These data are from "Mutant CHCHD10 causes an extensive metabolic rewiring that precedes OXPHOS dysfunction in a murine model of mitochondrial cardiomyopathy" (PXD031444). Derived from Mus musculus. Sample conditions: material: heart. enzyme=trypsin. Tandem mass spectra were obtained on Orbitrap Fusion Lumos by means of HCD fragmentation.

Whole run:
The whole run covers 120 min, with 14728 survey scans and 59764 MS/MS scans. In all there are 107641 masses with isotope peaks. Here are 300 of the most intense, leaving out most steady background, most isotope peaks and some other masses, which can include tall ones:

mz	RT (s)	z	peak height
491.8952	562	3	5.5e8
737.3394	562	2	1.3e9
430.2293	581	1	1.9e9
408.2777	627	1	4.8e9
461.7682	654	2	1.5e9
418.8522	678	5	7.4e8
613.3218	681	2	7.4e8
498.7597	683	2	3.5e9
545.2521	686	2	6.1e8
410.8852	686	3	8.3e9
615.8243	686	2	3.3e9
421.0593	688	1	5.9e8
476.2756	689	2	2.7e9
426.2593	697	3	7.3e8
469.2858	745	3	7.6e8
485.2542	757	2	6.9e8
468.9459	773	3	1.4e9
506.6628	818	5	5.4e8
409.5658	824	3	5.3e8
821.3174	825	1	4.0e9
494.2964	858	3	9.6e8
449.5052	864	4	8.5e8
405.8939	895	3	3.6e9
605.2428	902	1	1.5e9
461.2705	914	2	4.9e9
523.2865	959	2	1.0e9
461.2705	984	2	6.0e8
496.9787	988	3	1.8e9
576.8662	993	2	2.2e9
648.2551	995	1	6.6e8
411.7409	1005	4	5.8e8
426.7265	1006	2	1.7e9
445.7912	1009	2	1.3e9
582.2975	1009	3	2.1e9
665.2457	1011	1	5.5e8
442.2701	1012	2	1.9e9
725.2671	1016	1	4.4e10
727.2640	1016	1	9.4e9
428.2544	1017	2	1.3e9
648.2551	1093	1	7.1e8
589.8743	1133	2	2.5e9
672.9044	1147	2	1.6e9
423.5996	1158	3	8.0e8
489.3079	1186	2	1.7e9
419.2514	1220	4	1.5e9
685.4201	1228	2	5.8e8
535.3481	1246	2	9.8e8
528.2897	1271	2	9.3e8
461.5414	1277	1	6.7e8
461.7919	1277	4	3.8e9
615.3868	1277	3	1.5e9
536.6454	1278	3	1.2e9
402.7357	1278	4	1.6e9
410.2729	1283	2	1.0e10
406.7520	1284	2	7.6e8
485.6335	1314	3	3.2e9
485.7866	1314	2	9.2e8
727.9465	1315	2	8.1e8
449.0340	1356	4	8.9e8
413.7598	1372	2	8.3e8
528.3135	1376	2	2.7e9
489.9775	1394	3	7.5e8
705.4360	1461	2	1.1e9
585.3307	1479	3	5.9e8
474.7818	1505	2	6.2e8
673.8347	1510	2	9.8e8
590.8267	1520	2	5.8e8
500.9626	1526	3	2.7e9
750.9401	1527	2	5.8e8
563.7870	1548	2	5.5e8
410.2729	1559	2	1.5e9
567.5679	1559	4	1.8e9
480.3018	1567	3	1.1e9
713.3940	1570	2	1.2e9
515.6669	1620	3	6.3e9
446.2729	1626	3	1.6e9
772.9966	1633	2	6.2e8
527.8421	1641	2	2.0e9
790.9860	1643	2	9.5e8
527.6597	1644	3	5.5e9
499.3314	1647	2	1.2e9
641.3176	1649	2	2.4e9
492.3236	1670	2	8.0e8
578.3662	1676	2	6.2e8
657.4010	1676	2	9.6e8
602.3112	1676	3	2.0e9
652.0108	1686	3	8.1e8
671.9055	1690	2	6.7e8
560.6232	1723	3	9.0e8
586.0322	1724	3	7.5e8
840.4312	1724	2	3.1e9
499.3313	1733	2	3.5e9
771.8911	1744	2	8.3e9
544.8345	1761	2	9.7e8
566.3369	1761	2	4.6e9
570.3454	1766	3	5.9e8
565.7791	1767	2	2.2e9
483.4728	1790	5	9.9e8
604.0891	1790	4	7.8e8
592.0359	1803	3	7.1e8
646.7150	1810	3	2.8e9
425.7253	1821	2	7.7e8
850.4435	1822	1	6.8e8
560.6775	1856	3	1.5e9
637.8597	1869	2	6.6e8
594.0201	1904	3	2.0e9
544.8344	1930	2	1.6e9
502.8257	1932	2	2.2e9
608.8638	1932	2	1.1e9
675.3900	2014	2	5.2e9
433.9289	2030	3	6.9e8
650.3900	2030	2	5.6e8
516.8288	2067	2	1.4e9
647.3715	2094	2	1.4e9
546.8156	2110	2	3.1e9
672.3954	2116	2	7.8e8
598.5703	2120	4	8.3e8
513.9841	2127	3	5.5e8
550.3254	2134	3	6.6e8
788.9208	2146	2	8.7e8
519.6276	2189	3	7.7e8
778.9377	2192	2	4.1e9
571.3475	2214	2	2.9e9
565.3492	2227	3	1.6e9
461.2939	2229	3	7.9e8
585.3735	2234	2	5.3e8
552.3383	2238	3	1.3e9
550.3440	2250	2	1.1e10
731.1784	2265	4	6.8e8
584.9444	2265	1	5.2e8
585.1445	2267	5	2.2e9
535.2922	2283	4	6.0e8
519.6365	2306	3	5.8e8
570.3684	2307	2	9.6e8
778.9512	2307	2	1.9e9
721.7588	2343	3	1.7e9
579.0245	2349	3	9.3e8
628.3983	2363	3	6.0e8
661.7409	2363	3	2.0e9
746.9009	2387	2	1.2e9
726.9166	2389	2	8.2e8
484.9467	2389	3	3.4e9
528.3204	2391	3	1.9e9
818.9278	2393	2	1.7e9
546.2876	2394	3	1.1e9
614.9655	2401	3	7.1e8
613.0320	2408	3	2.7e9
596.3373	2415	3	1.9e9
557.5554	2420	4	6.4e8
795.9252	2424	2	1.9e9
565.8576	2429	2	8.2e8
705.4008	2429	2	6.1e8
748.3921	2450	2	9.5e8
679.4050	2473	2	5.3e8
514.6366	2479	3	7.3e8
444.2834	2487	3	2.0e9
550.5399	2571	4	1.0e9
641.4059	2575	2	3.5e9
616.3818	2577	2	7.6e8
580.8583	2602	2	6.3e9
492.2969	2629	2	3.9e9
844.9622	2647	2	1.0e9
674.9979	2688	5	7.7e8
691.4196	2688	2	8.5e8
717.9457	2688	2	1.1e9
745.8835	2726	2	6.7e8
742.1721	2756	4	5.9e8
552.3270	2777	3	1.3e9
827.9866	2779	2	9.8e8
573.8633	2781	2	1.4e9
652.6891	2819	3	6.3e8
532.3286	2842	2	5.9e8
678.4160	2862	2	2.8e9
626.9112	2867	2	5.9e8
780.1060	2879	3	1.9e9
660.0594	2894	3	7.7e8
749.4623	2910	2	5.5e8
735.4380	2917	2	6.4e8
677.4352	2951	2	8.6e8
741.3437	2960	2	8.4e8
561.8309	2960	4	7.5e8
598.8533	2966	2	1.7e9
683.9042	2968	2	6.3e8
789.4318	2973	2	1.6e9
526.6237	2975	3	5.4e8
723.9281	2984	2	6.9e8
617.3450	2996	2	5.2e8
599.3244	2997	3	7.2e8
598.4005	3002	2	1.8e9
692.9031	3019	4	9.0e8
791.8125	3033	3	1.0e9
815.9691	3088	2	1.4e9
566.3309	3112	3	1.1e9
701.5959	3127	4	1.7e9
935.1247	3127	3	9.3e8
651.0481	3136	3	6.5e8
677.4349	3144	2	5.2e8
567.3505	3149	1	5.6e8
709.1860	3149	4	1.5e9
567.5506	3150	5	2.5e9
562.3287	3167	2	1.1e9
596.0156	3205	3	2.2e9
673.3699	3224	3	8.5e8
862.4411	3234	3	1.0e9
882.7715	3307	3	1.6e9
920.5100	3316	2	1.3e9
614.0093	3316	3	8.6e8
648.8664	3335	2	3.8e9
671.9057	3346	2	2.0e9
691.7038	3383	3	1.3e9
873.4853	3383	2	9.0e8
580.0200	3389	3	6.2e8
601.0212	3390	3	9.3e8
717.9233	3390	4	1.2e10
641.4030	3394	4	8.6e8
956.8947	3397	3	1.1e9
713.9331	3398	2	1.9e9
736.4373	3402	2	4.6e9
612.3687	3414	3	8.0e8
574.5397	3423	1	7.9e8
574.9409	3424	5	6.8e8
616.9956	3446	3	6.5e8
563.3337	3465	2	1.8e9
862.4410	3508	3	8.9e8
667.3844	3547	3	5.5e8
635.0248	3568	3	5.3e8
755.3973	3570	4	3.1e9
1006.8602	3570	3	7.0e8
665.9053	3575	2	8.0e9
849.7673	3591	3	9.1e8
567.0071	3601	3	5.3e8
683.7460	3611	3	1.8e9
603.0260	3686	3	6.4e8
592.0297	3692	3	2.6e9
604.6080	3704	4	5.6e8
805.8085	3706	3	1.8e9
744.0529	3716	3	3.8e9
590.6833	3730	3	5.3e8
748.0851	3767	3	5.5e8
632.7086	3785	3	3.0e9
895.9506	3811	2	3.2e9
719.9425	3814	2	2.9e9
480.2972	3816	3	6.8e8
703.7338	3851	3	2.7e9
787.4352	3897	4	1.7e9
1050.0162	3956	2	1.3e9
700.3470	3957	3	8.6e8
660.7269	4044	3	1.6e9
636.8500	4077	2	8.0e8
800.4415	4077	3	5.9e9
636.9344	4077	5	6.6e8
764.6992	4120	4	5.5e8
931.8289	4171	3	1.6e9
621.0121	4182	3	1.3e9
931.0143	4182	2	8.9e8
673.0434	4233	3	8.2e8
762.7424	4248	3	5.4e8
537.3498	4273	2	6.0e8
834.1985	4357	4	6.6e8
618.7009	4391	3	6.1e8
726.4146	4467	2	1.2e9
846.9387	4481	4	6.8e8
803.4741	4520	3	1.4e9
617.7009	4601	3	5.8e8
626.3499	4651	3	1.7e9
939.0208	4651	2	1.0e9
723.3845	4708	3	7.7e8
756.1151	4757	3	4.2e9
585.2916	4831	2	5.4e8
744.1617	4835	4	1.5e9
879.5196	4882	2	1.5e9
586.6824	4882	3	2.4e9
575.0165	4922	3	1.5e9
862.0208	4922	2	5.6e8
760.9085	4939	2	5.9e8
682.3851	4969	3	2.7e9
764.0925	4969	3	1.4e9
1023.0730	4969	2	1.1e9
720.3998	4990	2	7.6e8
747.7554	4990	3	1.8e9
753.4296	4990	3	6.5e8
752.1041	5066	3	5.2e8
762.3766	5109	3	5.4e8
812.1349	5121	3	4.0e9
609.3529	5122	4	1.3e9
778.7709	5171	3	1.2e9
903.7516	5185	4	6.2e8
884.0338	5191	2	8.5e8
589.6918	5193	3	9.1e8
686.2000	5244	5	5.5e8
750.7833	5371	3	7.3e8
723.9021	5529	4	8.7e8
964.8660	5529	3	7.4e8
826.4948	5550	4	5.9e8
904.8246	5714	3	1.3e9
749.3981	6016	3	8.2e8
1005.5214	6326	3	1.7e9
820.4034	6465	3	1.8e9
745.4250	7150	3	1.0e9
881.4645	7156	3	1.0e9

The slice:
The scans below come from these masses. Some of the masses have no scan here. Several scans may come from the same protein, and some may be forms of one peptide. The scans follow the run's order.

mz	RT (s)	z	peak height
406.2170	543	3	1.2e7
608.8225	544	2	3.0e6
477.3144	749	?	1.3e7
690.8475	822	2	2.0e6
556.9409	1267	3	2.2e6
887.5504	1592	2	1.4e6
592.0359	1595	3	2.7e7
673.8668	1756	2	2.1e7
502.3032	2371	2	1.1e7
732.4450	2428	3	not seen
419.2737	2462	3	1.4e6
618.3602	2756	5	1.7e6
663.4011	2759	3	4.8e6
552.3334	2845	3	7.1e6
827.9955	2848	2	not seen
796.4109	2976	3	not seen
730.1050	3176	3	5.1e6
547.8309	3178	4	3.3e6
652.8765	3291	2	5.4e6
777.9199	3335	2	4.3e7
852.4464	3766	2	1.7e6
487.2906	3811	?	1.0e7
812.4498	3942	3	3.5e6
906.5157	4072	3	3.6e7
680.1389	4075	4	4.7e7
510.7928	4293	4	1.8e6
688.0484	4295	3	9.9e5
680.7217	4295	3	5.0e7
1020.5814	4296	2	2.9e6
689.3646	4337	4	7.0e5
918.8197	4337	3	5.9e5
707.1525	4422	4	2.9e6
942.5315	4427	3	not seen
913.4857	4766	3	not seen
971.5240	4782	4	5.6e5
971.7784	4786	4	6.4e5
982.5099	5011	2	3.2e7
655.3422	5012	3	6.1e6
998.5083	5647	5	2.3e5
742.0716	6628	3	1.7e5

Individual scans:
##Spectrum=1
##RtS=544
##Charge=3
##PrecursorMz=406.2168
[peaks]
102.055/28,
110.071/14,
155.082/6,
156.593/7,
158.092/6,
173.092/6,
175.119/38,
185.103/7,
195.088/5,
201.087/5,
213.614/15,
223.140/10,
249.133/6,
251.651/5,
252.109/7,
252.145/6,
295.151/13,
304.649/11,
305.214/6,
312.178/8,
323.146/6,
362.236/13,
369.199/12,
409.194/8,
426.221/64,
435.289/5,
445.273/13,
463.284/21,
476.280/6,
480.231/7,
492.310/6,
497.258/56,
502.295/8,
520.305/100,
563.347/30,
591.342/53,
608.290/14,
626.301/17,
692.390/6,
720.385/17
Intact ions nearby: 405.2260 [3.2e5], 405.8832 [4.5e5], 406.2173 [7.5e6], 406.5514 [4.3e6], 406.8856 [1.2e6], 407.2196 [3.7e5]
Top hit: (tmtpro)-GTGAEAGGHR (confident, 99%)
What each peak is:
- 102.055: immonium E
- 110.071: immonium H
- 156.593: y2++
- 158.092: y1-NH3+
- 173.092: AE-CO internal
- 175.119: y1+
- 185.103: y3++
- 195.088: GH internal
- 201.087: AE internal
- 213.614: y4++
- 249.133: y5++
- 252.109: GGH internal
- 295.151: y2-NH3+
- 304.649: y6-H2O++
- 305.214: cleaved tag
- 312.178: y2+
- 323.146: AGGH internal
- 362.236: b1+
- 369.199: y3+
- 409.194: y4-NH3+
- 426.221: y4+
- 435.289: a2+
- 445.273: b2-H2O+
- 463.284: b2+
- 480.231: y5-NH3+
- 492.310: a3+
- 497.258: y5+
- 502.295: b3-H2O+
- 520.305: b3+
- 563.347: a4+
- 591.342: b4+
- 608.290: y6-H2O+
- 626.301: y6+
- 692.390: a5+
- 720.385: b5+

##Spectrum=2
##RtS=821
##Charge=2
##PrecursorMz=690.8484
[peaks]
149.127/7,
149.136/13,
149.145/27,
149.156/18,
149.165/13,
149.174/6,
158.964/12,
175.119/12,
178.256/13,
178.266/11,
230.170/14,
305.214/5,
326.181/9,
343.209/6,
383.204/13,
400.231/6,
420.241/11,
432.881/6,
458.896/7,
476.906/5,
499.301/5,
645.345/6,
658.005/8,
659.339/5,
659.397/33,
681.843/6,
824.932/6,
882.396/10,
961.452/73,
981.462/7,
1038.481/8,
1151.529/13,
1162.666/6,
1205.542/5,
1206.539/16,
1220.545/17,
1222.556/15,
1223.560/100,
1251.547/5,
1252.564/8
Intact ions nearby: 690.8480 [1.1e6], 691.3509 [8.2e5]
Top hit: (tmtpro)-DGGTSC(cam)VGPAR (confident, 99%)
What each peak is:
- 175.119: y1+
- 305.214: cleaved tag
- 326.181: y3-NH3+
- 343.209: y3+
- 383.204: y4-NH3+
- 400.231: y4+
- 420.241: b1+
- 499.301: y5+
- 681.843: p-H2O++
- 882.396: b6+
- 961.452: y10+
- 981.462: b7+
- 1038.481: b8+

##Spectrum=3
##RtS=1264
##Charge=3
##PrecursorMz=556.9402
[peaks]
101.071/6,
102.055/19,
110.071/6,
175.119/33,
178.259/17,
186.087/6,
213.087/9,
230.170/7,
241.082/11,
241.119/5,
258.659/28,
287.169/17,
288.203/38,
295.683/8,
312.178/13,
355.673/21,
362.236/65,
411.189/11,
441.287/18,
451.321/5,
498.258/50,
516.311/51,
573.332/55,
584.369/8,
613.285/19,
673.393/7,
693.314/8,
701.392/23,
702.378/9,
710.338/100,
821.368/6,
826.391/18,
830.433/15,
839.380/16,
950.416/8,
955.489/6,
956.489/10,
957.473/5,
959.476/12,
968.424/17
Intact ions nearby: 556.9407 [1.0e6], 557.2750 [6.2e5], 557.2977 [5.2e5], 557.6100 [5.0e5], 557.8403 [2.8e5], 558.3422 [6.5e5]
Top hit: (tmtpro)-GPGGQQ(deam)EPDWHR (confident, 98%)
What each peak is:
- 101.071: immonium Q
- 102.055: immonium E
- 110.071: immonium H
- 175.119: y1+
- 186.087: GQ internal
- 213.087: PD internal
- 241.119: y3-NH3++
- 312.178: y2+
- 355.673: y5++
- 362.236: b1+
- 411.189: y6-H2O++
- 498.258: y3+
- 516.311: b3+
- 573.332: b4+
- 613.285: y4+
- 673.393: a5+
- 693.314: y5-NH3+
- 701.392: b5+
- 710.338: y5+
- 821.368: y6-H2O+
- 830.433: b6+
- 839.380: y6+
- 950.416: y7-H2O+
- 959.476: b7+
- 968.424: y7+

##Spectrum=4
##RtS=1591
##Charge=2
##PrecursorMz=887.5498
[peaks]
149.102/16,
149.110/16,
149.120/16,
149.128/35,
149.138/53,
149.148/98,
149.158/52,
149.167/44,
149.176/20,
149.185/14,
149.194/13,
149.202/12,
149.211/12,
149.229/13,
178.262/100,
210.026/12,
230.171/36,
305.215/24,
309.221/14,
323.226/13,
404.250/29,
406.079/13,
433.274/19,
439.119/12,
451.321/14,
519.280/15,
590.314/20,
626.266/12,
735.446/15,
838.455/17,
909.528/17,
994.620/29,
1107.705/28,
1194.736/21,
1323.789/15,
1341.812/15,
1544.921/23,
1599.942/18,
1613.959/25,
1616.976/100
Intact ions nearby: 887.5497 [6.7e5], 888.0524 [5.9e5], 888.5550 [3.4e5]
Top hit: (tmtpro)-QK(tmtpro)ELSEK(tmtpro) (probable, 85%)
What each peak is:
- 305.215: cleaved tag
- 433.274: b1+
- 451.321: y1+
- 909.528: y5+
- 994.620: b3+
- 1107.705: b4+
- 1194.736: b5+
- 1323.789: b6+

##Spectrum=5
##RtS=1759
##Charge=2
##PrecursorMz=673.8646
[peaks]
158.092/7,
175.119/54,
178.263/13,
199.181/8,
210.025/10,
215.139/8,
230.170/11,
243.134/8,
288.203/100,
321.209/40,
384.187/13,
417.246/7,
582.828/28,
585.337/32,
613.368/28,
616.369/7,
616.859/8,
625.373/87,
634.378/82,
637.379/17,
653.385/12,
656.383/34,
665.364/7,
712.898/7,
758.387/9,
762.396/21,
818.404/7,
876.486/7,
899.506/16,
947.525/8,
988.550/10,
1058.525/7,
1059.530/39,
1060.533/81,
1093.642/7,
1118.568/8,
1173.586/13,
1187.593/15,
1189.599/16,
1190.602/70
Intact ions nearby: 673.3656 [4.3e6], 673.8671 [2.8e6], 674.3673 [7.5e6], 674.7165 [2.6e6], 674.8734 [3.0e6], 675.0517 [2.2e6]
Top hit: (tmtpro)-GVEGDLAPER (possible, 60%)
What each peak is:
- 158.092: y1-NH3+
- 175.119: y1+
- 384.187: y3-NH3+
- 585.337: y5+
- 665.364: p-NH3++
- 762.396: b5+

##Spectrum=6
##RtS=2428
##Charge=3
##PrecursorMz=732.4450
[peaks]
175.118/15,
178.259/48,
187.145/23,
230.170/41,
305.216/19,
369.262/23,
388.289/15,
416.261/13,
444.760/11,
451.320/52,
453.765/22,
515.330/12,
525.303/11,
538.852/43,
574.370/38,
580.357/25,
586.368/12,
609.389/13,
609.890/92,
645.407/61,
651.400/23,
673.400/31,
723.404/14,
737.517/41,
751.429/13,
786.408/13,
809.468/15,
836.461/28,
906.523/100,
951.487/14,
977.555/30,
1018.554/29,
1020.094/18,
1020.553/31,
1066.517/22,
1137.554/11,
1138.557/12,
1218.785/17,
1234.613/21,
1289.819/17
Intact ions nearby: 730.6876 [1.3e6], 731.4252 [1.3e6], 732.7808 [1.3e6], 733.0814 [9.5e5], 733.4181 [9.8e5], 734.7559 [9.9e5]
Top hit: (tmtpro)-K(tmtpro)PLEAAAPGTAEK(tmtpro) (confident, 99%)
What each peak is:
- 305.216: cleaved tag
- 369.262: b1++
- 444.760: y6-H2O++
- 451.320: y1+
- 453.765: y6++
- 538.852: b4++
- 574.370: b5++
- 580.357: y2+
- 609.890: b6++
- 645.407: b7++
- 651.400: y3+
- 737.517: b1+
- 809.468: y5+
- 906.523: y6+
- 977.555: y7+
- 1289.819: b7+

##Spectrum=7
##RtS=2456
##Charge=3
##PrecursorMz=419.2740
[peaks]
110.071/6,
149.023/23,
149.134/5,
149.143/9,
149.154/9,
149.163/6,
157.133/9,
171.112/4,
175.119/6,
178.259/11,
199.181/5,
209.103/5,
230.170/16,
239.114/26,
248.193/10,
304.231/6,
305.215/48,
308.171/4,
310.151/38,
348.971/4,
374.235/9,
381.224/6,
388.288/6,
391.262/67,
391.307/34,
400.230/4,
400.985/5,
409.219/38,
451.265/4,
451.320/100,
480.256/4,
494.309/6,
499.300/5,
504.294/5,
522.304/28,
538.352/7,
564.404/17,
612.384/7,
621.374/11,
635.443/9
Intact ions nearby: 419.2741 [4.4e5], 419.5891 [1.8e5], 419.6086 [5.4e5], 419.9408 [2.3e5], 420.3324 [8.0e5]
Top hit: THAVLVALK(tmtpro) (confident, 99%)
What each peak is:
- 110.071: immonium H
- 171.112: AV internal
- 209.103: HA internal
- 239.114: b2+
- 305.215: cleaved tag
- 308.171: HAV internal
- 310.151: b3+
- 381.224: a4+
- 409.219: b4+
- 451.320: y1+
- 494.309: a5+
- 504.294: b5-H2O+
- 522.304: b5+
- 564.404: y2+
- 621.374: b6+
- 635.443: y3+

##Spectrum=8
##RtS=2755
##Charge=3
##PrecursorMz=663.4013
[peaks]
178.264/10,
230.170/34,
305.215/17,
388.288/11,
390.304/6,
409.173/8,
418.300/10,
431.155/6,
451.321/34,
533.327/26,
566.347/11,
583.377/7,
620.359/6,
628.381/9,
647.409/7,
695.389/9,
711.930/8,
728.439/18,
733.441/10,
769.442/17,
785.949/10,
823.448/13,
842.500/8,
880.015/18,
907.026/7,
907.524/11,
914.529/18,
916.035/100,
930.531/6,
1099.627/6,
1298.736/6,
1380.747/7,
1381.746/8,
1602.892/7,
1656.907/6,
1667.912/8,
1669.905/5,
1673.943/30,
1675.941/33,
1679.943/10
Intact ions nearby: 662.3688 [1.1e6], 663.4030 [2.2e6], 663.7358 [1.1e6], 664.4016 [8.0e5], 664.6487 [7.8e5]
Top hit: (tmtpro)-LDSIK(tmtpro)QEDK(tmtpro) (confident, 99%)
What each peak is:
- 305.215: cleaved tag
- 390.304: a1+
- 418.300: b1+
- 451.321: y1+
- 533.327: b2+
- 566.347: y2+
- 583.377: b5++
- 620.359: b3+
- 628.381: y5++
- 647.409: b6++
- 695.389: y3+
- 711.930: b7++
- 728.439: y7++
- 733.441: b4+
- 769.442: b8++
- 785.949: y8++
- 823.448: y4+

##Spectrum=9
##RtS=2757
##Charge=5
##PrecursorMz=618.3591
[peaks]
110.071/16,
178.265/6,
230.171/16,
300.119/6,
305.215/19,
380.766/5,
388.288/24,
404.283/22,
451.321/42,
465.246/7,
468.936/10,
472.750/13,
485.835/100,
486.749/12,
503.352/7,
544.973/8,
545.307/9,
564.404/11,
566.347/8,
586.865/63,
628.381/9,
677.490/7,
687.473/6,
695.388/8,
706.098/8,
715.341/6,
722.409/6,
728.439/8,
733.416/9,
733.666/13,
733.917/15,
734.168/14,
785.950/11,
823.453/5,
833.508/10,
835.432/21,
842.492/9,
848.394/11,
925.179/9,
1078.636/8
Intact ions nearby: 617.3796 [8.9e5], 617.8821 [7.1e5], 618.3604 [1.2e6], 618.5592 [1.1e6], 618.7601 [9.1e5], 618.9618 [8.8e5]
Relative to scan 8, the neutral mass is about 1099.58 Da heavier. Recurring here: scan 8's y1+, y2+, y3+, y4+, y5++, y7++ and y8++.
Top hit: (tmtpro)-VVGC(cam)DHK(tmtpro)LDSIK(tmtpro)QEDK(tmtpro) (confident, 99%)
What each peak is:
- 110.071: immonium H
- 305.215: cleaved tag
- 404.283: b1+
- 451.321: y1+
- 468.936: b7+++
- 486.749: b6++
- 503.352: b2+
- 544.973: b9+++
- 545.307: b9+++ M+1
- 566.347: y2+
- 628.381: y5++
- 695.388: y3+
- 706.098: y10+++
- 728.439: y7++
- 785.950: y8++
- 823.453: y4+
- 835.432: b5+
- 842.492: y9++

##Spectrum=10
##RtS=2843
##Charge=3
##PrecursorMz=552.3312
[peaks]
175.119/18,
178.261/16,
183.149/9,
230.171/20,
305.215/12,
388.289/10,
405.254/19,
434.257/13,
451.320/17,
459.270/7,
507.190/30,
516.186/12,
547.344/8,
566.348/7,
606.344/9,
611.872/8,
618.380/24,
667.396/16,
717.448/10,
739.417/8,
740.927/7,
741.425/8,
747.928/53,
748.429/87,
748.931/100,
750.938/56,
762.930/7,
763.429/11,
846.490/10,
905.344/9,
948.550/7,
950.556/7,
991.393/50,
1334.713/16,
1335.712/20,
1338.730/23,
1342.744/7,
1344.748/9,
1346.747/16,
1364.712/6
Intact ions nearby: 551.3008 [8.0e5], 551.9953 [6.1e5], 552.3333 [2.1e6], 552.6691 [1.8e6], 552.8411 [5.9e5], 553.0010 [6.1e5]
Top hit: (tmtpro)-ELAVEAMK(tmtpro)R (probable, 90%)
What each peak is:
- 175.119: y1+
- 305.215: cleaved tag
- 405.254: y4++
- 434.257: b1+
- 547.344: b2+
- 618.380: b3+
- 717.448: b4+
- 846.490: b5+

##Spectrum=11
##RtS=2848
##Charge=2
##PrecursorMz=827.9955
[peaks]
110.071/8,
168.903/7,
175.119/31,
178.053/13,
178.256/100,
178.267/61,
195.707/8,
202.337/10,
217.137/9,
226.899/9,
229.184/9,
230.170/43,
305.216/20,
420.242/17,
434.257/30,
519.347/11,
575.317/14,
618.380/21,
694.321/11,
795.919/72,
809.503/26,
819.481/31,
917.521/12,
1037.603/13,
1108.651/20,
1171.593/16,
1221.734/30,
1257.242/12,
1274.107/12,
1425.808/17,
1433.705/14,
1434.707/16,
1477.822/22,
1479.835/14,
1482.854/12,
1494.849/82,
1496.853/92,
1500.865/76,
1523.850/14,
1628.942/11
Same neutral mass as scan 10, in a different charge state and at about the same time. The peaks in common include scan 10's b1+, b3+ and y1+.
Top hit: (tmtpro)-ELAVEAMK(tmtpro)R (confident, 99%)
What each peak is:
- 175.119: y1+
- 305.216: cleaved tag
- 434.257: b1+
- 519.347: a2+
- 618.380: b3+
- 809.503: y4+
- 819.481: p-NH3++
- 917.521: b6+
- 1037.603: y6+
- 1108.651: y7+
- 1221.734: y8+

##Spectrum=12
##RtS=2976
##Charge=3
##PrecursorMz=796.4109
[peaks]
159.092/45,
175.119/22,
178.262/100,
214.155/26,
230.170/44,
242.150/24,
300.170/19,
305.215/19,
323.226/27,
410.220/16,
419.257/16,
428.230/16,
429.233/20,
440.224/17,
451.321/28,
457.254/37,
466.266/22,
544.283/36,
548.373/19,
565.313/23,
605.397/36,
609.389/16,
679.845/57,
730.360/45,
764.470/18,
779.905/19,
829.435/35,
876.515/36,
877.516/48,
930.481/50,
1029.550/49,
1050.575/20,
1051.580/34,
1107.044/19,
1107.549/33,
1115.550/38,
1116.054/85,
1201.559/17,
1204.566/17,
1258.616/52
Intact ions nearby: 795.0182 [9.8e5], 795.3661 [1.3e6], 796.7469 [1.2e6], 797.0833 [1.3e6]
Top hit: (tmtpro)-FRNQYDNDVTVWSPQGR as its M+1 isotope (probable, 85%) or (tmtpro)-FRN(deam)QYDNDVTVWSPQGR (unlikely, 5%)
The extra dalton could be deamidation or an isotope peak.
What each peak is (top candidate):
- 159.092: immonium W
- 175.119: y1+
- 305.215: cleaved tag
- 440.224: y4-NH3+
- 457.254: y4+
- 544.283: y5+
- 730.360: y6+
- 829.435: y7+
- 930.481: y8+
- 1029.550: y9+
- 1258.616: y11+

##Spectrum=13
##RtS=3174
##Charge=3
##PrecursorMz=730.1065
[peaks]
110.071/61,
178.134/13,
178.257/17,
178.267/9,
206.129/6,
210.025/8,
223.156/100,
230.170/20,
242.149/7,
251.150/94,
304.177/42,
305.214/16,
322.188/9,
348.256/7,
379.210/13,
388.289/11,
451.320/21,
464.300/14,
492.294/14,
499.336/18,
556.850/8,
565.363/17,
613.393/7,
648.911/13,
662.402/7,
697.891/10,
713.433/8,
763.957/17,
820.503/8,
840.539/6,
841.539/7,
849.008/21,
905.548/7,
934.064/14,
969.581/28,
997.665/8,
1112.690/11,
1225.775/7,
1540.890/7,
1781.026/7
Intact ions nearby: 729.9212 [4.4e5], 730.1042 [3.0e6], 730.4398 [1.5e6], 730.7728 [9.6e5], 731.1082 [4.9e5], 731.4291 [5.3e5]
Top hit: HLAGLGLTEAIDK(tmtpro)NK(tmtpro) (confident, 99%)
What each peak is:
- 110.071: immonium H
- 223.156: a2+
- 242.149: LAG internal
- 251.150: b2+
- 304.177: b3-H2O+
- 305.214: cleaved tag
- 322.188: b3+
- 379.210: b4+
- 451.320: y1+
- 464.300: a5+
- 492.294: b5+
- 499.336: y3++
- 556.850: y4++
- 565.363: y2+
- 613.393: y5++
- 648.911: y6++
- 662.402: b7+
- 713.433: y7++
- 763.957: y8++
- 820.503: y9++
- 849.008: y10++
- 905.548: y11++
- 934.064: y12++
- 969.581: y13++
- 997.665: y3+
- 1112.690: y4+
- 1225.775: y5+

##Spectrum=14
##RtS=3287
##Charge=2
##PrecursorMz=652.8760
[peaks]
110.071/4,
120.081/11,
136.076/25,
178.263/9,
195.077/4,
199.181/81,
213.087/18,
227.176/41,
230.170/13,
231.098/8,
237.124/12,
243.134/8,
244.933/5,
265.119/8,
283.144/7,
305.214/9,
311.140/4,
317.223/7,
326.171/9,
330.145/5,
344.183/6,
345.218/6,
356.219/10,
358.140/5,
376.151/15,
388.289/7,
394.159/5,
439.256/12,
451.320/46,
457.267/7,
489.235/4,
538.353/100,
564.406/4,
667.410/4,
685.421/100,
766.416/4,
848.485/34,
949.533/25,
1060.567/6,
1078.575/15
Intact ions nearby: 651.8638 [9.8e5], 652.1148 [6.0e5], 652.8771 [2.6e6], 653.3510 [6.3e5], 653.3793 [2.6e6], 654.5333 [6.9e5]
Top hit: LIETYFSK(tmtpro) (confident, 99%)
What each peak is:
- 120.081: immonium F
- 136.076: immonium Y
- 199.181: a2+
- 213.087: ET-H2O internal
- 227.176: b2+
- 231.098: ET internal
- 237.124: TY-CO internal
- 243.134: IE internal
- 265.119: TY internal
- 283.144: YF-CO internal
- 305.214: cleaved tag
- 311.140: YF internal
- 326.171: IET-H2O internal
- 344.183: IET internal
- 356.219: b3+
- 376.151: ETY-H2O internal
- 394.159: ETY internal
- 439.256: b4-H2O+
- 451.320: y1+
- 457.267: b4+
- 538.353: y2+
- 667.410: y3-H2O+
- 685.421: y3+
- 848.485: y4+
- 949.533: y5+
- 1060.567: y6-H2O+
- 1078.575: y6+

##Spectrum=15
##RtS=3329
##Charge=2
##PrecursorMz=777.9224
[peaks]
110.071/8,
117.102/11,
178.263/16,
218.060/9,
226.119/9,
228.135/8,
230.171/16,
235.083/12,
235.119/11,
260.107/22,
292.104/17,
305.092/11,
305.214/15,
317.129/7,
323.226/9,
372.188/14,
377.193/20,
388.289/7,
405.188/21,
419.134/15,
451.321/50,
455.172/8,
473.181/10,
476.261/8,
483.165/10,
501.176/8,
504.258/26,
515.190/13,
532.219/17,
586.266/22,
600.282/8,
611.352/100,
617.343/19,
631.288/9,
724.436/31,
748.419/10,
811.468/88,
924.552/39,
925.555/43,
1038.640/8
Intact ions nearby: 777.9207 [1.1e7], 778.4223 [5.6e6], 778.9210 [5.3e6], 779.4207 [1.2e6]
Top hit: VC(cam)GSNLLSIC(cam)K(tmtpro) (confident, 99%)
What each peak is:
- 218.060: C(cam)G internal
- 228.135: NL internal
- 260.107: b2+
- 305.092: C(cam)GS internal
- 305.214: cleaved tag
- 317.129: b3+
- 372.188: GSNL internal
- 419.134: C(cam)GSN internal
- 451.321: y1+
- 501.176: b5-NH3+
- 611.352: y2+
- 631.288: b6+
- 724.436: y3+
- 811.468: y4+
- 924.552: y5+
- 925.555: y5+ M+1

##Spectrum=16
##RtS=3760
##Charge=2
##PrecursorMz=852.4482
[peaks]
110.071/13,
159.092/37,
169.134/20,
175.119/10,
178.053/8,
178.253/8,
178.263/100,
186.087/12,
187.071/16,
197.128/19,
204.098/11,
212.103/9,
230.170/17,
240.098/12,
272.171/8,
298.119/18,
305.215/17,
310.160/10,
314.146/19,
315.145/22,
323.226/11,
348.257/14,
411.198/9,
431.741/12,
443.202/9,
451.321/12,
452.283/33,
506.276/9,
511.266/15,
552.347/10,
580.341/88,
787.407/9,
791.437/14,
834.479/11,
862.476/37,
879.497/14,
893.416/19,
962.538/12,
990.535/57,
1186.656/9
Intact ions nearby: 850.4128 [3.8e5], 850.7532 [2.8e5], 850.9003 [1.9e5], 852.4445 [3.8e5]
Top hit: (tmtpro)-FQPNAQPVWQQG (confident, 99%)
What each peak is:
- 159.092: immonium W
- 186.087: y2-H2O+
- 187.071: y2-NH3+
- 204.098: y2+
- 305.215: cleaved tag
- 314.146: y3-H2O+
- 411.198: QPNA internal
- 443.202: WQQ internal
- 452.283: b1+
- 511.266: QPVW internal
- 552.347: a2+
- 580.341: b2+
- 791.437: b4+
- 834.479: a5+
- 862.476: b5+
- 962.538: a6+
- 990.535: b6+
- 1186.656: b8+

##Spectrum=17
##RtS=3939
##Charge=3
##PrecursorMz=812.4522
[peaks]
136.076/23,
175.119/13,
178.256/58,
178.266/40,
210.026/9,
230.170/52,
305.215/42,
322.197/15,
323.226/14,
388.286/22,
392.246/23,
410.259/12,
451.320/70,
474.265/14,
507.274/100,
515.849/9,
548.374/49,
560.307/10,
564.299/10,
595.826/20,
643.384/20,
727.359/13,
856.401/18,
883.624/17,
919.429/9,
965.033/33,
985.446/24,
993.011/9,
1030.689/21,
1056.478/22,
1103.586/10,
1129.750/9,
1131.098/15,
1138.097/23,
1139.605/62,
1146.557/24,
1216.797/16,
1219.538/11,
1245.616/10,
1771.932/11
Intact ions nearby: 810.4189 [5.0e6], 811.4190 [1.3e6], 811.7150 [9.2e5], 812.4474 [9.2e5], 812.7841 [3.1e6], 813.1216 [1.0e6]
Top hit: (tmtpro)-SN(deam)GYEEAYSVFK(tmtpro)K(tmtpro) (confident, 99%)
What each peak is:
- 136.076: immonium Y
- 305.215: cleaved tag
- 392.246: b1+
- 451.320: y1+
- 507.274: b2+
- 515.849: y3++
- 564.299: b3+
- 727.359: b4+
- 856.401: b5+
- 883.624: y2+
- 965.033: y11++
- 985.446: b6+
- 993.011: b12++
- 1030.689: y3+
- 1056.478: b7+
- 1129.750: y4+
- 1216.797: y5+
- 1219.538: b8+

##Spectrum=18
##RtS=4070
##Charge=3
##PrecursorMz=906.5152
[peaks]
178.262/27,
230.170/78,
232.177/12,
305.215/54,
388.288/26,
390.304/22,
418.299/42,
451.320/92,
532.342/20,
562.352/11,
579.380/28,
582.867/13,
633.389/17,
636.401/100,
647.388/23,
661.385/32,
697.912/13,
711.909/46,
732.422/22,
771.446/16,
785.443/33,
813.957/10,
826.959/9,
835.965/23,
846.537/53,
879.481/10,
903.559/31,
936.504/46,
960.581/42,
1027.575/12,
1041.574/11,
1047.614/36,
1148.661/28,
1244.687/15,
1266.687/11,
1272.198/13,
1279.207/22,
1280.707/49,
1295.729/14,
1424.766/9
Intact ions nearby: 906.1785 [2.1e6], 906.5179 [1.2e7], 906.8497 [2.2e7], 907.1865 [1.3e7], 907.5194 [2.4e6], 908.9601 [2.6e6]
Top hit: (tmtpro)-LNEAK(tmtpro)EEFTSGGPLGQK(tmtpro) (confident, 99%)
What each peak is:
- 305.215: cleaved tag
- 390.304: a1+
- 418.299: b1+
- 451.320: y1+
- 532.342: b2+
- 562.352: y2-NH3+
- 579.380: y2+
- 582.867: b5++
- 633.389: a3+
- 636.401: y3+
- 647.388: b6++
- 661.385: b3+
- 711.909: b7++
- 732.422: b4+
- 785.443: b8++
- 826.959: b9-H2O++
- 835.965: b9++
- 846.537: y5+
- 879.481: b10++
- 903.559: y6+
- 936.504: b12++
- 960.581: y7+
- 1041.574: b14++
- 1047.614: y8+
- 1148.661: y9+
- 1295.729: y10+
- 1424.766: y11+

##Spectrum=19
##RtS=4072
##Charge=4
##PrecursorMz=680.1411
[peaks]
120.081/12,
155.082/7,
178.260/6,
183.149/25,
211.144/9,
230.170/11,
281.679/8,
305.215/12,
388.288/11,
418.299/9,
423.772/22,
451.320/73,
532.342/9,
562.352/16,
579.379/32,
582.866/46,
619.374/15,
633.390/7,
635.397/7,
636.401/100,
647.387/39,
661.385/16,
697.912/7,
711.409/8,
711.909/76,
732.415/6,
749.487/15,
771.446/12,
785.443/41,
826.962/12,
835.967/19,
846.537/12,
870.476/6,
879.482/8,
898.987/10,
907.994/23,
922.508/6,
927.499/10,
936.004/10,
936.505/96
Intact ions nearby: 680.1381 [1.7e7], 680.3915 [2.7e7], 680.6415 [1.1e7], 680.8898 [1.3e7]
Same neutral mass as scan 18, at another charge and at about the same time. The peaks in common include that scan's b8++, b9++, b10++, b12++, y1+, y2+, y3+ and y5+.
Top hit: (tmtpro)-LNEAK(tmtpro)EEFTSGGPLGQK(tmtpro) (confident, 99%)
What each peak is:
- 120.081: immonium F
- 155.082: GP internal
- 183.149: PL-CO internal
- 211.144: PL internal
- 281.679: y2-NH3++
- 305.215: cleaved tag
- 418.299: b1+
- 423.772: y5++
- 451.320: y1+
- 532.342: b2+
- 562.352: y2-NH3+
- 579.379: y2+
- 582.866: b5++
- 619.374: y3-NH3+
- 633.390: a3+
- 636.401: y3+
- 647.387: b6++
- 661.385: b3+
- 711.909: b7++
- 732.415: b4+
- 749.487: y4+
- 785.443: b8++
- 826.962: b9-H2O++
- 835.967: b9++
- 846.537: y5+
- 870.476: b10-H2O++
- 879.482: b10++
- 898.987: b11-H2O++
- 907.994: b11++
- 927.499: b12-H2O++
- 936.505: b12++

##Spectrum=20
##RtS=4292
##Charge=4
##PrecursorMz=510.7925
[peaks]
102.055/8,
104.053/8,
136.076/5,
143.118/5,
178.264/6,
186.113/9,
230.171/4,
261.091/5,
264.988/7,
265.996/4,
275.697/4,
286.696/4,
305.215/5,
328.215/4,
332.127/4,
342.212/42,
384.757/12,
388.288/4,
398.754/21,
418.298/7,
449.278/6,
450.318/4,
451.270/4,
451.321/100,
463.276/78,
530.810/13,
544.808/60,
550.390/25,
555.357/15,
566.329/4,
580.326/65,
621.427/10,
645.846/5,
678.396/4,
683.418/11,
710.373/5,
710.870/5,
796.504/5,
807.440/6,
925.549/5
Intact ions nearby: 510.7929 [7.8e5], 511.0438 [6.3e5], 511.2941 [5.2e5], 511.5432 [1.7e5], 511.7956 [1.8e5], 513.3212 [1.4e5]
Top hit: (tmtpro)-IHQIEYAMEAVK(tmtpro) (confident, 99%)
What each peak is:
- 102.055: immonium E
- 104.053: immonium M
- 136.076: immonium Y
- 261.091: ME internal
- 275.697: y2++
- 305.215: cleaved tag
- 332.127: AME internal
- 342.212: b3++
- 398.754: b4++
- 418.298: b1+
- 451.321: y1+
- 463.276: b5++
- 544.808: b6++
- 550.390: y2+
- 555.357: b2+
- 580.326: b7++
- 621.427: y3+
- 645.846: b8++
- 683.418: b3+
- 710.373: b9++
- 710.870: b9++ M+1
- 796.504: b4+
- 925.549: b5+

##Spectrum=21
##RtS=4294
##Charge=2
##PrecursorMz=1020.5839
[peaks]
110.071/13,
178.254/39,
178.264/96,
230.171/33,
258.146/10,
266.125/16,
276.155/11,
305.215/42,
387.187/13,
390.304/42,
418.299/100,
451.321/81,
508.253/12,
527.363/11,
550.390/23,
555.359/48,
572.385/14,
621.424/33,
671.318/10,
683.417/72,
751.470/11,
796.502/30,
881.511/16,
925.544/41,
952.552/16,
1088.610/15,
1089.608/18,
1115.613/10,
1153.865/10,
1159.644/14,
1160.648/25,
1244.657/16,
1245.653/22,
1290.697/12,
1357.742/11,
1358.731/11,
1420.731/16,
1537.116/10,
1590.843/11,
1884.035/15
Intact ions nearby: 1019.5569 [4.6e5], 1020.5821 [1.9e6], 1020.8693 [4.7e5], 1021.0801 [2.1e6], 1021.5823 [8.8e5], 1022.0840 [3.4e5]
Same neutral mass as scan 20, at another charge and at about the same time. Shared peaks include scan 20's b1+, b2+, b3+, b4+, b5+, y1+, y2+ and y3+.
Top hit: (tmtpro)-IHQIEYAMEAVK(tmtpro) (probable, 90%)
What each peak is:
- 110.071: immonium H
- 266.125: HQ internal
- 305.215: cleaved tag
- 390.304: a1+
- 418.299: b1+
- 451.321: y1+
- 508.253: HQIE internal
- 527.363: a2+
- 550.390: y2+
- 555.359: b2+
- 621.424: y3+
- 683.417: b3+
- 796.502: b4+
- 881.511: y5+
- 925.544: b5+
- 952.552: y6+
- 1088.610: b6+
- 1089.608: b6+ M+1
- 1115.613: y7+
- 1159.644: b7+
- 1244.657: y8+
- 1245.653: y8+ M+1
- 1290.697: b8+
- 1357.742: y9+

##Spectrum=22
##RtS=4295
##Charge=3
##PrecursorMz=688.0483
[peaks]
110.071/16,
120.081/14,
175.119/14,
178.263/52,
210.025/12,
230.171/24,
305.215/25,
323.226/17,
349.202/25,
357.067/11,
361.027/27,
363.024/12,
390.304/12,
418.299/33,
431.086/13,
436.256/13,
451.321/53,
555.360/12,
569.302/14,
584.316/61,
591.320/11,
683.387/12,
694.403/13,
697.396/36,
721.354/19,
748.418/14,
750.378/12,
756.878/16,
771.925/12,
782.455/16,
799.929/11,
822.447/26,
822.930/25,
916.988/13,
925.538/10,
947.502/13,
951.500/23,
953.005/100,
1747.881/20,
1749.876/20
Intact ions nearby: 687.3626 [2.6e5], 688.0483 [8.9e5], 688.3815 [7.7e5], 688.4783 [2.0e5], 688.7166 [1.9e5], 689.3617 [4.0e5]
Against scan 21, this peptide measures about 21.97 Da heavier. Recurring here: that scan's b1+, b2+, b5+ and y1+.
Top hit: (tmtpro)-IHQIEYAMEAVK(tmtpro) with a sodium ion in place of a proton (+21.982 Da); the site is not settled (probable, 90%)
What each peak is:
- 110.071: immonium H
- 305.215: cleaved tag
- 390.304: a1+
- 418.299: b1+
- 451.321: y1+
- 555.360: b2+
- 569.302: y7++
- 721.354: b9++
- 756.878: b10++
- 822.930: y11++
- 925.538: b5+

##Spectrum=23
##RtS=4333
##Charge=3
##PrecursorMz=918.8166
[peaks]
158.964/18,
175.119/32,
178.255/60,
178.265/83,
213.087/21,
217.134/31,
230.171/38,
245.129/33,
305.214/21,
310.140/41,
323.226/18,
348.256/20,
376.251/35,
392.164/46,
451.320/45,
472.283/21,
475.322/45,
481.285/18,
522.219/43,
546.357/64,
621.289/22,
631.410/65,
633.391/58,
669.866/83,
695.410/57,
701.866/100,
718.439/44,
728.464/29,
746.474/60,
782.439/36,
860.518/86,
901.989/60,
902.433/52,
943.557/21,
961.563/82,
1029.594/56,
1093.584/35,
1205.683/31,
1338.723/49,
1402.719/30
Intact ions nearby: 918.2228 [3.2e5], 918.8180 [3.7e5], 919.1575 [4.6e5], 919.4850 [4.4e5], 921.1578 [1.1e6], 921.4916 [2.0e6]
Top hit: (tmtpro)-AVASLNTPFM(ox)PPDPDVSPM(ox)K(tmtpro) (confident, 99%)
What each peak is:
- 213.087: PD internal
- 217.134: PF-CO internal
- 245.129: PF internal
- 305.214: cleaved tag
- 310.140: PPD internal
- 348.256: a1+
- 376.251: b1+
- 392.164: PFM(ox) internal
- 451.320: y1+
- 475.322: b2+
- 522.219: PPDPD internal
- 546.357: b3+
- 621.289: PPDPDV internal
- 631.410: y3-CH4SO+
- 633.391: b4+
- 669.866: y10-CH4SO++
- 695.410: y3+
- 701.866: y10++
- 718.439: y4-CH4SO+
- 728.464: b5-H2O+
- 746.474: b5+
- 782.439: y4+
- 860.518: b6+
- 943.557: b7-H2O+
- 961.563: b7+
- 1029.594: y7-CH4SO+
- 1093.584: y7+
- 1205.683: b9+
- 1338.723: y10-CH4SO+
- 1402.719: y10+

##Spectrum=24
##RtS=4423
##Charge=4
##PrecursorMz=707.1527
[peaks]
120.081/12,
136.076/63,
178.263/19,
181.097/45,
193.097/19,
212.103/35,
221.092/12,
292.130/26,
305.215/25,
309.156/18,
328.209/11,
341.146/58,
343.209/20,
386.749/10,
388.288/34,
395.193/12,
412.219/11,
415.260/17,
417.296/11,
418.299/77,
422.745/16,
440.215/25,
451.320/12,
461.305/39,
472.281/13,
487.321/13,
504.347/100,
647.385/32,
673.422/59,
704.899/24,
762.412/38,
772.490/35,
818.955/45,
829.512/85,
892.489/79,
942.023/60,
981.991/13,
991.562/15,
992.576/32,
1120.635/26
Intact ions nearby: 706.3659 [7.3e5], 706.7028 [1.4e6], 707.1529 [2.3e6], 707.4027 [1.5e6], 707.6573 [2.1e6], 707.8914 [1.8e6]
Top hit: AK(tmtpro)PNEVVFLDDFGSNLK(tmtpro)PAR (probable, 90%)
What each peak is:
- 120.081: immonium F
- 292.130: FGS internal
- 305.215: cleaved tag
- 341.146: PNE internal
- 343.209: y3+
- 422.745: b5++
- 440.215: PNEV internal
- 472.281: b6++
- 487.321: b2-NH3+
- 504.347: b2+
- 647.385: y9++
- 704.899: y10++
- 762.412: y11++
- 818.955: y12++
- 892.489: y13++
- 942.023: y14++
- 991.562: y15++

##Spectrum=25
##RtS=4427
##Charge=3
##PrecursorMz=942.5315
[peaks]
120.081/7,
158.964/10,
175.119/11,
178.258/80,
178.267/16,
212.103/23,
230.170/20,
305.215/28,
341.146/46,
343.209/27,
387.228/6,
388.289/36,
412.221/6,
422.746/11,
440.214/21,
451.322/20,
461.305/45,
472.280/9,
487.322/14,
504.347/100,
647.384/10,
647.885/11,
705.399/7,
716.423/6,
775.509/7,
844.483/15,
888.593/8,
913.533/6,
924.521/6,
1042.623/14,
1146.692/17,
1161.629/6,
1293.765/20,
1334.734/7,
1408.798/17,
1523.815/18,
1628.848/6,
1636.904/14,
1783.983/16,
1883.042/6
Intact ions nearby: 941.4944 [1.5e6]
Same neutral mass as scan 24, at another charge and at about the same time. Recurring here: that scan's b2+, b5++, b6++, y3+ and y9++.
Top hit: AK(tmtpro)PNEVVFLDDFGSNLK(tmtpro)PAR (confident, 99%)
What each peak is:
- 120.081: immonium F
- 175.119: y1+
- 212.103: PN internal
- 305.215: cleaved tag
- 341.146: PNE internal
- 343.209: y3+
- 422.746: b5++
- 440.214: PNEV internal
- 472.280: b6++
- 487.322: b2-NH3+
- 504.347: b2+
- 647.384: y9++
- 647.885: y9++ M+1
- 775.509: y4+
- 844.483: b5+
- 888.593: y5+
- 1042.623: b7+
- 1146.692: y8+
- 1161.629: y18++
- 1293.765: y9+
- 1408.798: y10+
- 1523.815: y11+
- 1636.904: y12+
- 1783.983: y13+
- 1883.042: y14+

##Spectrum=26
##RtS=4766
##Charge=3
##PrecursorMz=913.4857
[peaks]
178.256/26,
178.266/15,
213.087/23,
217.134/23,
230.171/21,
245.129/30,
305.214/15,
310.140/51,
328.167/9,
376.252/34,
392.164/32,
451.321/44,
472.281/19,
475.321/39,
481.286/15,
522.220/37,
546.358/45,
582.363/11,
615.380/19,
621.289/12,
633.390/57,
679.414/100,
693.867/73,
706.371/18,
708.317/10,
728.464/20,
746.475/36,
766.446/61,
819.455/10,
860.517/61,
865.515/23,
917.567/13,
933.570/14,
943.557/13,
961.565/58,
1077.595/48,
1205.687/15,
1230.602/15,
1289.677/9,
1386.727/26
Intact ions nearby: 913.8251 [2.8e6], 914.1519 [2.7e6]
Compared with scan 23, the neutral mass is about 15.99 Da lighter. The peaks in common include scan 23's b2+, b3+, b4+, b5+, b6+, b7+, b9+ and y1+. Moved by the same mass, divided by the ion's charge: that scan's y3+ to 679.414, y4+ to 766.446, y7+ to 1077.595, y10+ to 1386.727, y10++ to 693.867.
Top hit: (tmtpro)-AVASLNTPFM(ox)PPDPDVSPMK(tmtpro) (confident, 99%)
What each peak is:
- 213.087: PD internal
- 217.134: PF-CO internal
- 245.129: PF internal
- 305.214: cleaved tag
- 310.140: PPD internal
- 376.252: b1+
- 392.164: PFM(ox) internal
- 451.321: y1+
- 475.321: b2+
- 522.220: PPDPD internal
- 546.358: b3+
- 582.363: y2+
- 615.380: b4-H2O+
- 621.289: PPDPDV internal
- 633.390: b4+
- 679.414: y3+
- 693.867: y10++
- 728.464: b5-H2O+
- 746.475: b5+
- 766.446: y4+
- 860.517: b6+
- 865.515: y5+
- 933.570: a7+
- 943.557: b7-H2O+
- 961.565: b7+
- 1077.595: y7+
- 1205.687: b9+
- 1289.677: y9+
- 1386.727: y10+

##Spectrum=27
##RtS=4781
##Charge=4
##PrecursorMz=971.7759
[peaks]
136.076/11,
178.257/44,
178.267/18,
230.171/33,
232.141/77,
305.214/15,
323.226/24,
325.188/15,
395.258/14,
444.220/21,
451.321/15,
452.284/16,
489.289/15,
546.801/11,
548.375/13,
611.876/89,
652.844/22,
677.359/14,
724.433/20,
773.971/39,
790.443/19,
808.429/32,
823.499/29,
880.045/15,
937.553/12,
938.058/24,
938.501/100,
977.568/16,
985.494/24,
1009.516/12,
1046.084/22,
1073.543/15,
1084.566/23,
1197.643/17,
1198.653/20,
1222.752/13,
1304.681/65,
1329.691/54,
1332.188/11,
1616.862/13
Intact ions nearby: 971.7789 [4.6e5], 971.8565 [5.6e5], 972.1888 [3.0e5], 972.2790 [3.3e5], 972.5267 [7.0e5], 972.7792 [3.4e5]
Top hit: (tmtpro)-GEWIK(tmtpro)PGAVVIDC(cam)GINYVPDDTK(tmtpro)PN(deam)GR (confident, 99%)
What each peak is:
- 136.076: immonium Y
- 232.141: y2+
- 305.214: cleaved tag
- 325.188: PGAV internal
- 444.220: y4+
- 489.289: y6++
- 546.801: y7++
- 611.876: b5++
- 652.844: y9++
- 677.359: b3+
- 724.433: b8++
- 773.971: b9++
- 790.443: b4+
- 823.499: b10++
- 880.045: b11++
- 937.553: b12++
- 938.058: b12++ M+1
- 977.568: y6+
- 1046.084: b14++
- 1222.752: b5+
- 1304.681: y9+

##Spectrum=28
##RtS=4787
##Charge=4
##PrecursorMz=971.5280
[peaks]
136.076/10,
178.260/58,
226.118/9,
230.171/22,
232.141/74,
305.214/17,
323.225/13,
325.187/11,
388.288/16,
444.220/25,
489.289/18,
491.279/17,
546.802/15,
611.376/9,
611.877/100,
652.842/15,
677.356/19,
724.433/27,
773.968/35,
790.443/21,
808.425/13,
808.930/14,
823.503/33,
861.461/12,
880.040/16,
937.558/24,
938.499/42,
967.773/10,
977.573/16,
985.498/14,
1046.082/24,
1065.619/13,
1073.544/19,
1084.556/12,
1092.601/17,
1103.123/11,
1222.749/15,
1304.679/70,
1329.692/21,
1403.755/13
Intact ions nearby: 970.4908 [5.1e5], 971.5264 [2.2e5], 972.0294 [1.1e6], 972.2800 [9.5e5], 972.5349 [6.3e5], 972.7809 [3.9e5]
Relative to scan 27, the neutral mass is about 0.99 Da lighter. Recurring here: that scan's b5++, b8++, b9++, b10++, b11++, b12++, b14++ and y2+.
Top hit: (tmtpro)-GEWIK(tmtpro)PGAVVIDC(cam)GINYVPDDTK(tmtpro)PNGR (probable, 90%)
What each peak is:
- 136.076: immonium Y
- 226.118: PGA internal
- 232.141: y2+
- 305.214: cleaved tag
- 325.187: PGAV internal
- 491.279: b2+
- 611.877: b5++
- 677.356: b3+
- 724.433: b8++
- 773.968: b9++
- 790.443: b4+
- 823.503: b10++
- 861.461: PDDTK(tmtpro) internal
- 880.040: b11++
- 937.558: b12++
- 1046.082: b14++
- 1222.749: b5+

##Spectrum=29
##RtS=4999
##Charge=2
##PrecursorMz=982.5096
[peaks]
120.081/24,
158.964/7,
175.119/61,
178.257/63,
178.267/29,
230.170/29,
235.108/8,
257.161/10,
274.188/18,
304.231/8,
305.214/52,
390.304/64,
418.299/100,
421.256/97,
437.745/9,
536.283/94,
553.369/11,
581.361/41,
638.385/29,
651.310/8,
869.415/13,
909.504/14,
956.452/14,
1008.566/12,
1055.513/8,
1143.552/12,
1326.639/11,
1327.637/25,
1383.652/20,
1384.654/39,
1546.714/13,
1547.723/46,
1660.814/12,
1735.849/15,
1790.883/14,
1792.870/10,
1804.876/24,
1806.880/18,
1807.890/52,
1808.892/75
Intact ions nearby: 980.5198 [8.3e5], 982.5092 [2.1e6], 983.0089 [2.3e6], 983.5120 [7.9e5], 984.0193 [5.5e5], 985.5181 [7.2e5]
Top hit: (tmtpro)-LYGPSSVSFADDFVR (confident, 99%)
What each peak is:
- 120.081: immonium F
- 175.119: y1+
- 235.108: SF internal
- 257.161: y2-NH3+
- 274.188: y2+
- 305.214: cleaved tag
- 390.304: a1+
- 418.299: b1+
- 421.256: y3+
- 536.283: y4+
- 553.369: a2+
- 581.361: b2+
- 638.385: b3+
- 651.310: y5+
- 869.415: y7+
- 909.504: b6+
- 956.452: y8+
- 1008.566: b7+
- 1055.513: y9+
- 1326.639: y12+
- 1383.652: y13+
- 1546.714: y14+

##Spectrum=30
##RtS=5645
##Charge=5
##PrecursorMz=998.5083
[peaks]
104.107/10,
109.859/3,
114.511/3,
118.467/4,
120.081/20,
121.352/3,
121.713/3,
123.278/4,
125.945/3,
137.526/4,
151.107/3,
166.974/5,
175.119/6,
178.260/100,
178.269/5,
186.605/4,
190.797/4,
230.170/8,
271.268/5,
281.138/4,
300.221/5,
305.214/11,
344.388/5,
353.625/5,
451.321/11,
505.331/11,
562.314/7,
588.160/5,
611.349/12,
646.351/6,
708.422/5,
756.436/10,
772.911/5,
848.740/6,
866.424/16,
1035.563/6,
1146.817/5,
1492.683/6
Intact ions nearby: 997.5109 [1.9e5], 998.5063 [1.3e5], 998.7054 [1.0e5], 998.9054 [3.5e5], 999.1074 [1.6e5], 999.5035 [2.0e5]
Top hit: no confident match

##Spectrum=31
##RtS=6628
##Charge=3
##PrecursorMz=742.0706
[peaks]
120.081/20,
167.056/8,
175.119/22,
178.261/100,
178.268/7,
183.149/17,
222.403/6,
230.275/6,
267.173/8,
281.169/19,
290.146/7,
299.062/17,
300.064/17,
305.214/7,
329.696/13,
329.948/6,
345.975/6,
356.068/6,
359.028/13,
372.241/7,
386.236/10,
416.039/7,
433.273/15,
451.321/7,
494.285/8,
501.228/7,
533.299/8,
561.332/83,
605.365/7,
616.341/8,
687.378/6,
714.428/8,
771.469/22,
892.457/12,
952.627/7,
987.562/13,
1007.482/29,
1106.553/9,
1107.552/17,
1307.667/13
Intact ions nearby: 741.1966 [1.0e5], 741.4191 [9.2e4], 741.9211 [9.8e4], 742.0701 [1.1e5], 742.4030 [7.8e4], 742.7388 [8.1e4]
Top hit: (tmtpro)-QQPLFSLVDFEQVVDR (confident, 99%)
What each peak is:
- 120.081: immonium F
- 175.119: y1+
- 290.146: y2+
- 305.214: cleaved tag
- 433.273: b1+
- 561.332: b2+
- 616.341: y5+
- 771.469: b4+
- 892.457: y7+
- 987.562: b6-H2O+
- 1007.482: y8+
- 1106.553: y9+

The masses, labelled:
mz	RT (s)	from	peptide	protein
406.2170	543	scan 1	(tmtpro)-GTGAEAGGHR	Papln
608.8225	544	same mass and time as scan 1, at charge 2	(tmtpro)-GTGAEAGGHR	Papln
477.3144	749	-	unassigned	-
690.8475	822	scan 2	(tmtpro)-DGGTSC(cam)VGPAR	Papln
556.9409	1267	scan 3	(tmtpro)-GPGGQQ(deam)EPDWHR	Papln
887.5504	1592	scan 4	(tmtpro)-QK(tmtpro)ELSEK(tmtpro)	Kars1 (or a close relative)
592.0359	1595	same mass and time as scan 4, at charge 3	(tmtpro)-QK(tmtpro)ELSEK(tmtpro)	Kars1 (or a close relative)
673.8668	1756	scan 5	(tmtpro)-GVEGDLAPER (uncertain)	Papln, if the peptide is right
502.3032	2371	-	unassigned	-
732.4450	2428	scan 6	(tmtpro)-K(tmtpro)PLEAAAPGTAEK(tmtpro)	Serpinh1
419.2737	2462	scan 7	THAVLVALK(tmtpro)	Psma1
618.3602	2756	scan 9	(tmtpro)-VVGC(cam)DHK(tmtpro)LDSIK(tmtpro)QEDK(tmtpro)	Papln
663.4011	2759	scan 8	(tmtpro)-LDSIK(tmtpro)QEDK(tmtpro)	Papln
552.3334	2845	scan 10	(tmtpro)-ELAVEAMK(tmtpro)R	Fblim1
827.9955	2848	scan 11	(tmtpro)-ELAVEAMK(tmtpro)R	Fblim1
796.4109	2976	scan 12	(tmtpro)-FRNQYDNDVTVWSPQGR as its M+1 isotope	Psma1
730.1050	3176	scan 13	HLAGLGLTEAIDK(tmtpro)NK(tmtpro)	Serpinh1
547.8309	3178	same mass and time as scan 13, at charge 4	HLAGLGLTEAIDK(tmtpro)NK(tmtpro)	Serpinh1
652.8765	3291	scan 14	LIETYFSK(tmtpro)	Plp1
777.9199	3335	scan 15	VC(cam)GSNLLSIC(cam)K(tmtpro)	Plp1
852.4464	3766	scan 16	(tmtpro)-FQPNAQPVWQQG	Papln
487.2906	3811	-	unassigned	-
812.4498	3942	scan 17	(tmtpro)-SN(deam)GYEEAYSVFK(tmtpro)K(tmtpro)	Pafah1b1
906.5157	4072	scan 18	(tmtpro)-LNEAK(tmtpro)EEFTSGGPLGQK(tmtpro)	Pafah1b1
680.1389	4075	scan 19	(tmtpro)-LNEAK(tmtpro)EEFTSGGPLGQK(tmtpro)	Pafah1b1
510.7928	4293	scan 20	(tmtpro)-IHQIEYAMEAVK(tmtpro)	Psma1
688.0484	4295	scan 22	(tmtpro)-IHQIEYAMEAVK(tmtpro), carrying a sodium ion in place of a proton (+21.982 Da) at an undetermined site	Psma1
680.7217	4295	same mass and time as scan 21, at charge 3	(tmtpro)-IHQIEYAMEAVK(tmtpro)	Psma1
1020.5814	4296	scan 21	(tmtpro)-IHQIEYAMEAVK(tmtpro)	Psma1
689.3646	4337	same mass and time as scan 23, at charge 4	(tmtpro)-AVASLNTPFM(ox)PPDPDVSPM(ox)K(tmtpro)	Ephx2
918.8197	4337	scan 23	(tmtpro)-AVASLNTPFM(ox)PPDPDVSPM(ox)K(tmtpro)	Ephx2
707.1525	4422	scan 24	AK(tmtpro)PNEVVFLDDFGSNLK(tmtpro)PAR	Ephx2
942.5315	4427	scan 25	AK(tmtpro)PNEVVFLDDFGSNLK(tmtpro)PAR	Ephx2
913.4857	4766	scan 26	(tmtpro)-AVASLNTPFM(ox)PPDPDVSPMK(tmtpro)	Ephx2
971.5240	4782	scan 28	(tmtpro)-GEWIK(tmtpro)PGAVVIDC(cam)GINYVPDDTK(tmtpro)PNGR	Mthfd1
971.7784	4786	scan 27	(tmtpro)-GEWIK(tmtpro)PGAVVIDC(cam)GINYVPDDTK(tmtpro)PN(deam)GR	Mthfd1
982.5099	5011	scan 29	(tmtpro)-LYGPSSVSFADDFVR	Serpinh1
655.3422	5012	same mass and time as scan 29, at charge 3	(tmtpro)-LYGPSSVSFADDFVR	Serpinh1
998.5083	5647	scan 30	unassigned	-
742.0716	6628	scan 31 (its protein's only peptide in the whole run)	(tmtpro)-QQPLFSLVDFEQVVDR	Tubgcp4 (rests on one peptide)

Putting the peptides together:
- Scans 1, 2, 3, 8, 9 and 16: 6 peptides of Papilin (Papln, Q9EPX2). These scans cover residues 60-70, 157-172, 826-837, 1021-1030 and 1269-1280 of its 1280 residues. Scan 5 may belong here too.
- Scans 6, 13 and 29: 3 peptides of Serpin H1 (Serpinh1, P19324). These scans cover residues 22-34, 133-147 and 319-333 of its 417 residues.
- Scans 7, 12, 20, 21 and 22: 3 peptides of Proteasome subunit alpha type-1 (Psma1, Q9R1P4). These scans cover residues 2-30 and 42-50 of its 263 residues.
- Scans 14 and 15: 2 peptides of Myelin proteolipid protein (Plp1, P60202). These scans cover residues 46-53 and 219-229 of its 277 residues.
- Scans 17, 18 and 19: 2 peptides of Platelet-activating factor acetylhydrolase IB subunit beta (Pafah1b1, P63005). These scans cover residues 21-33 and 72-88 of its 410 residues.
- Scans 23, 24, 25 and 26: 2 peptides of Bifunctional epoxide hydrolase 2 (Ephx2, P34914). These scans cover residues 175-194 and 352-371 of its 554 residues.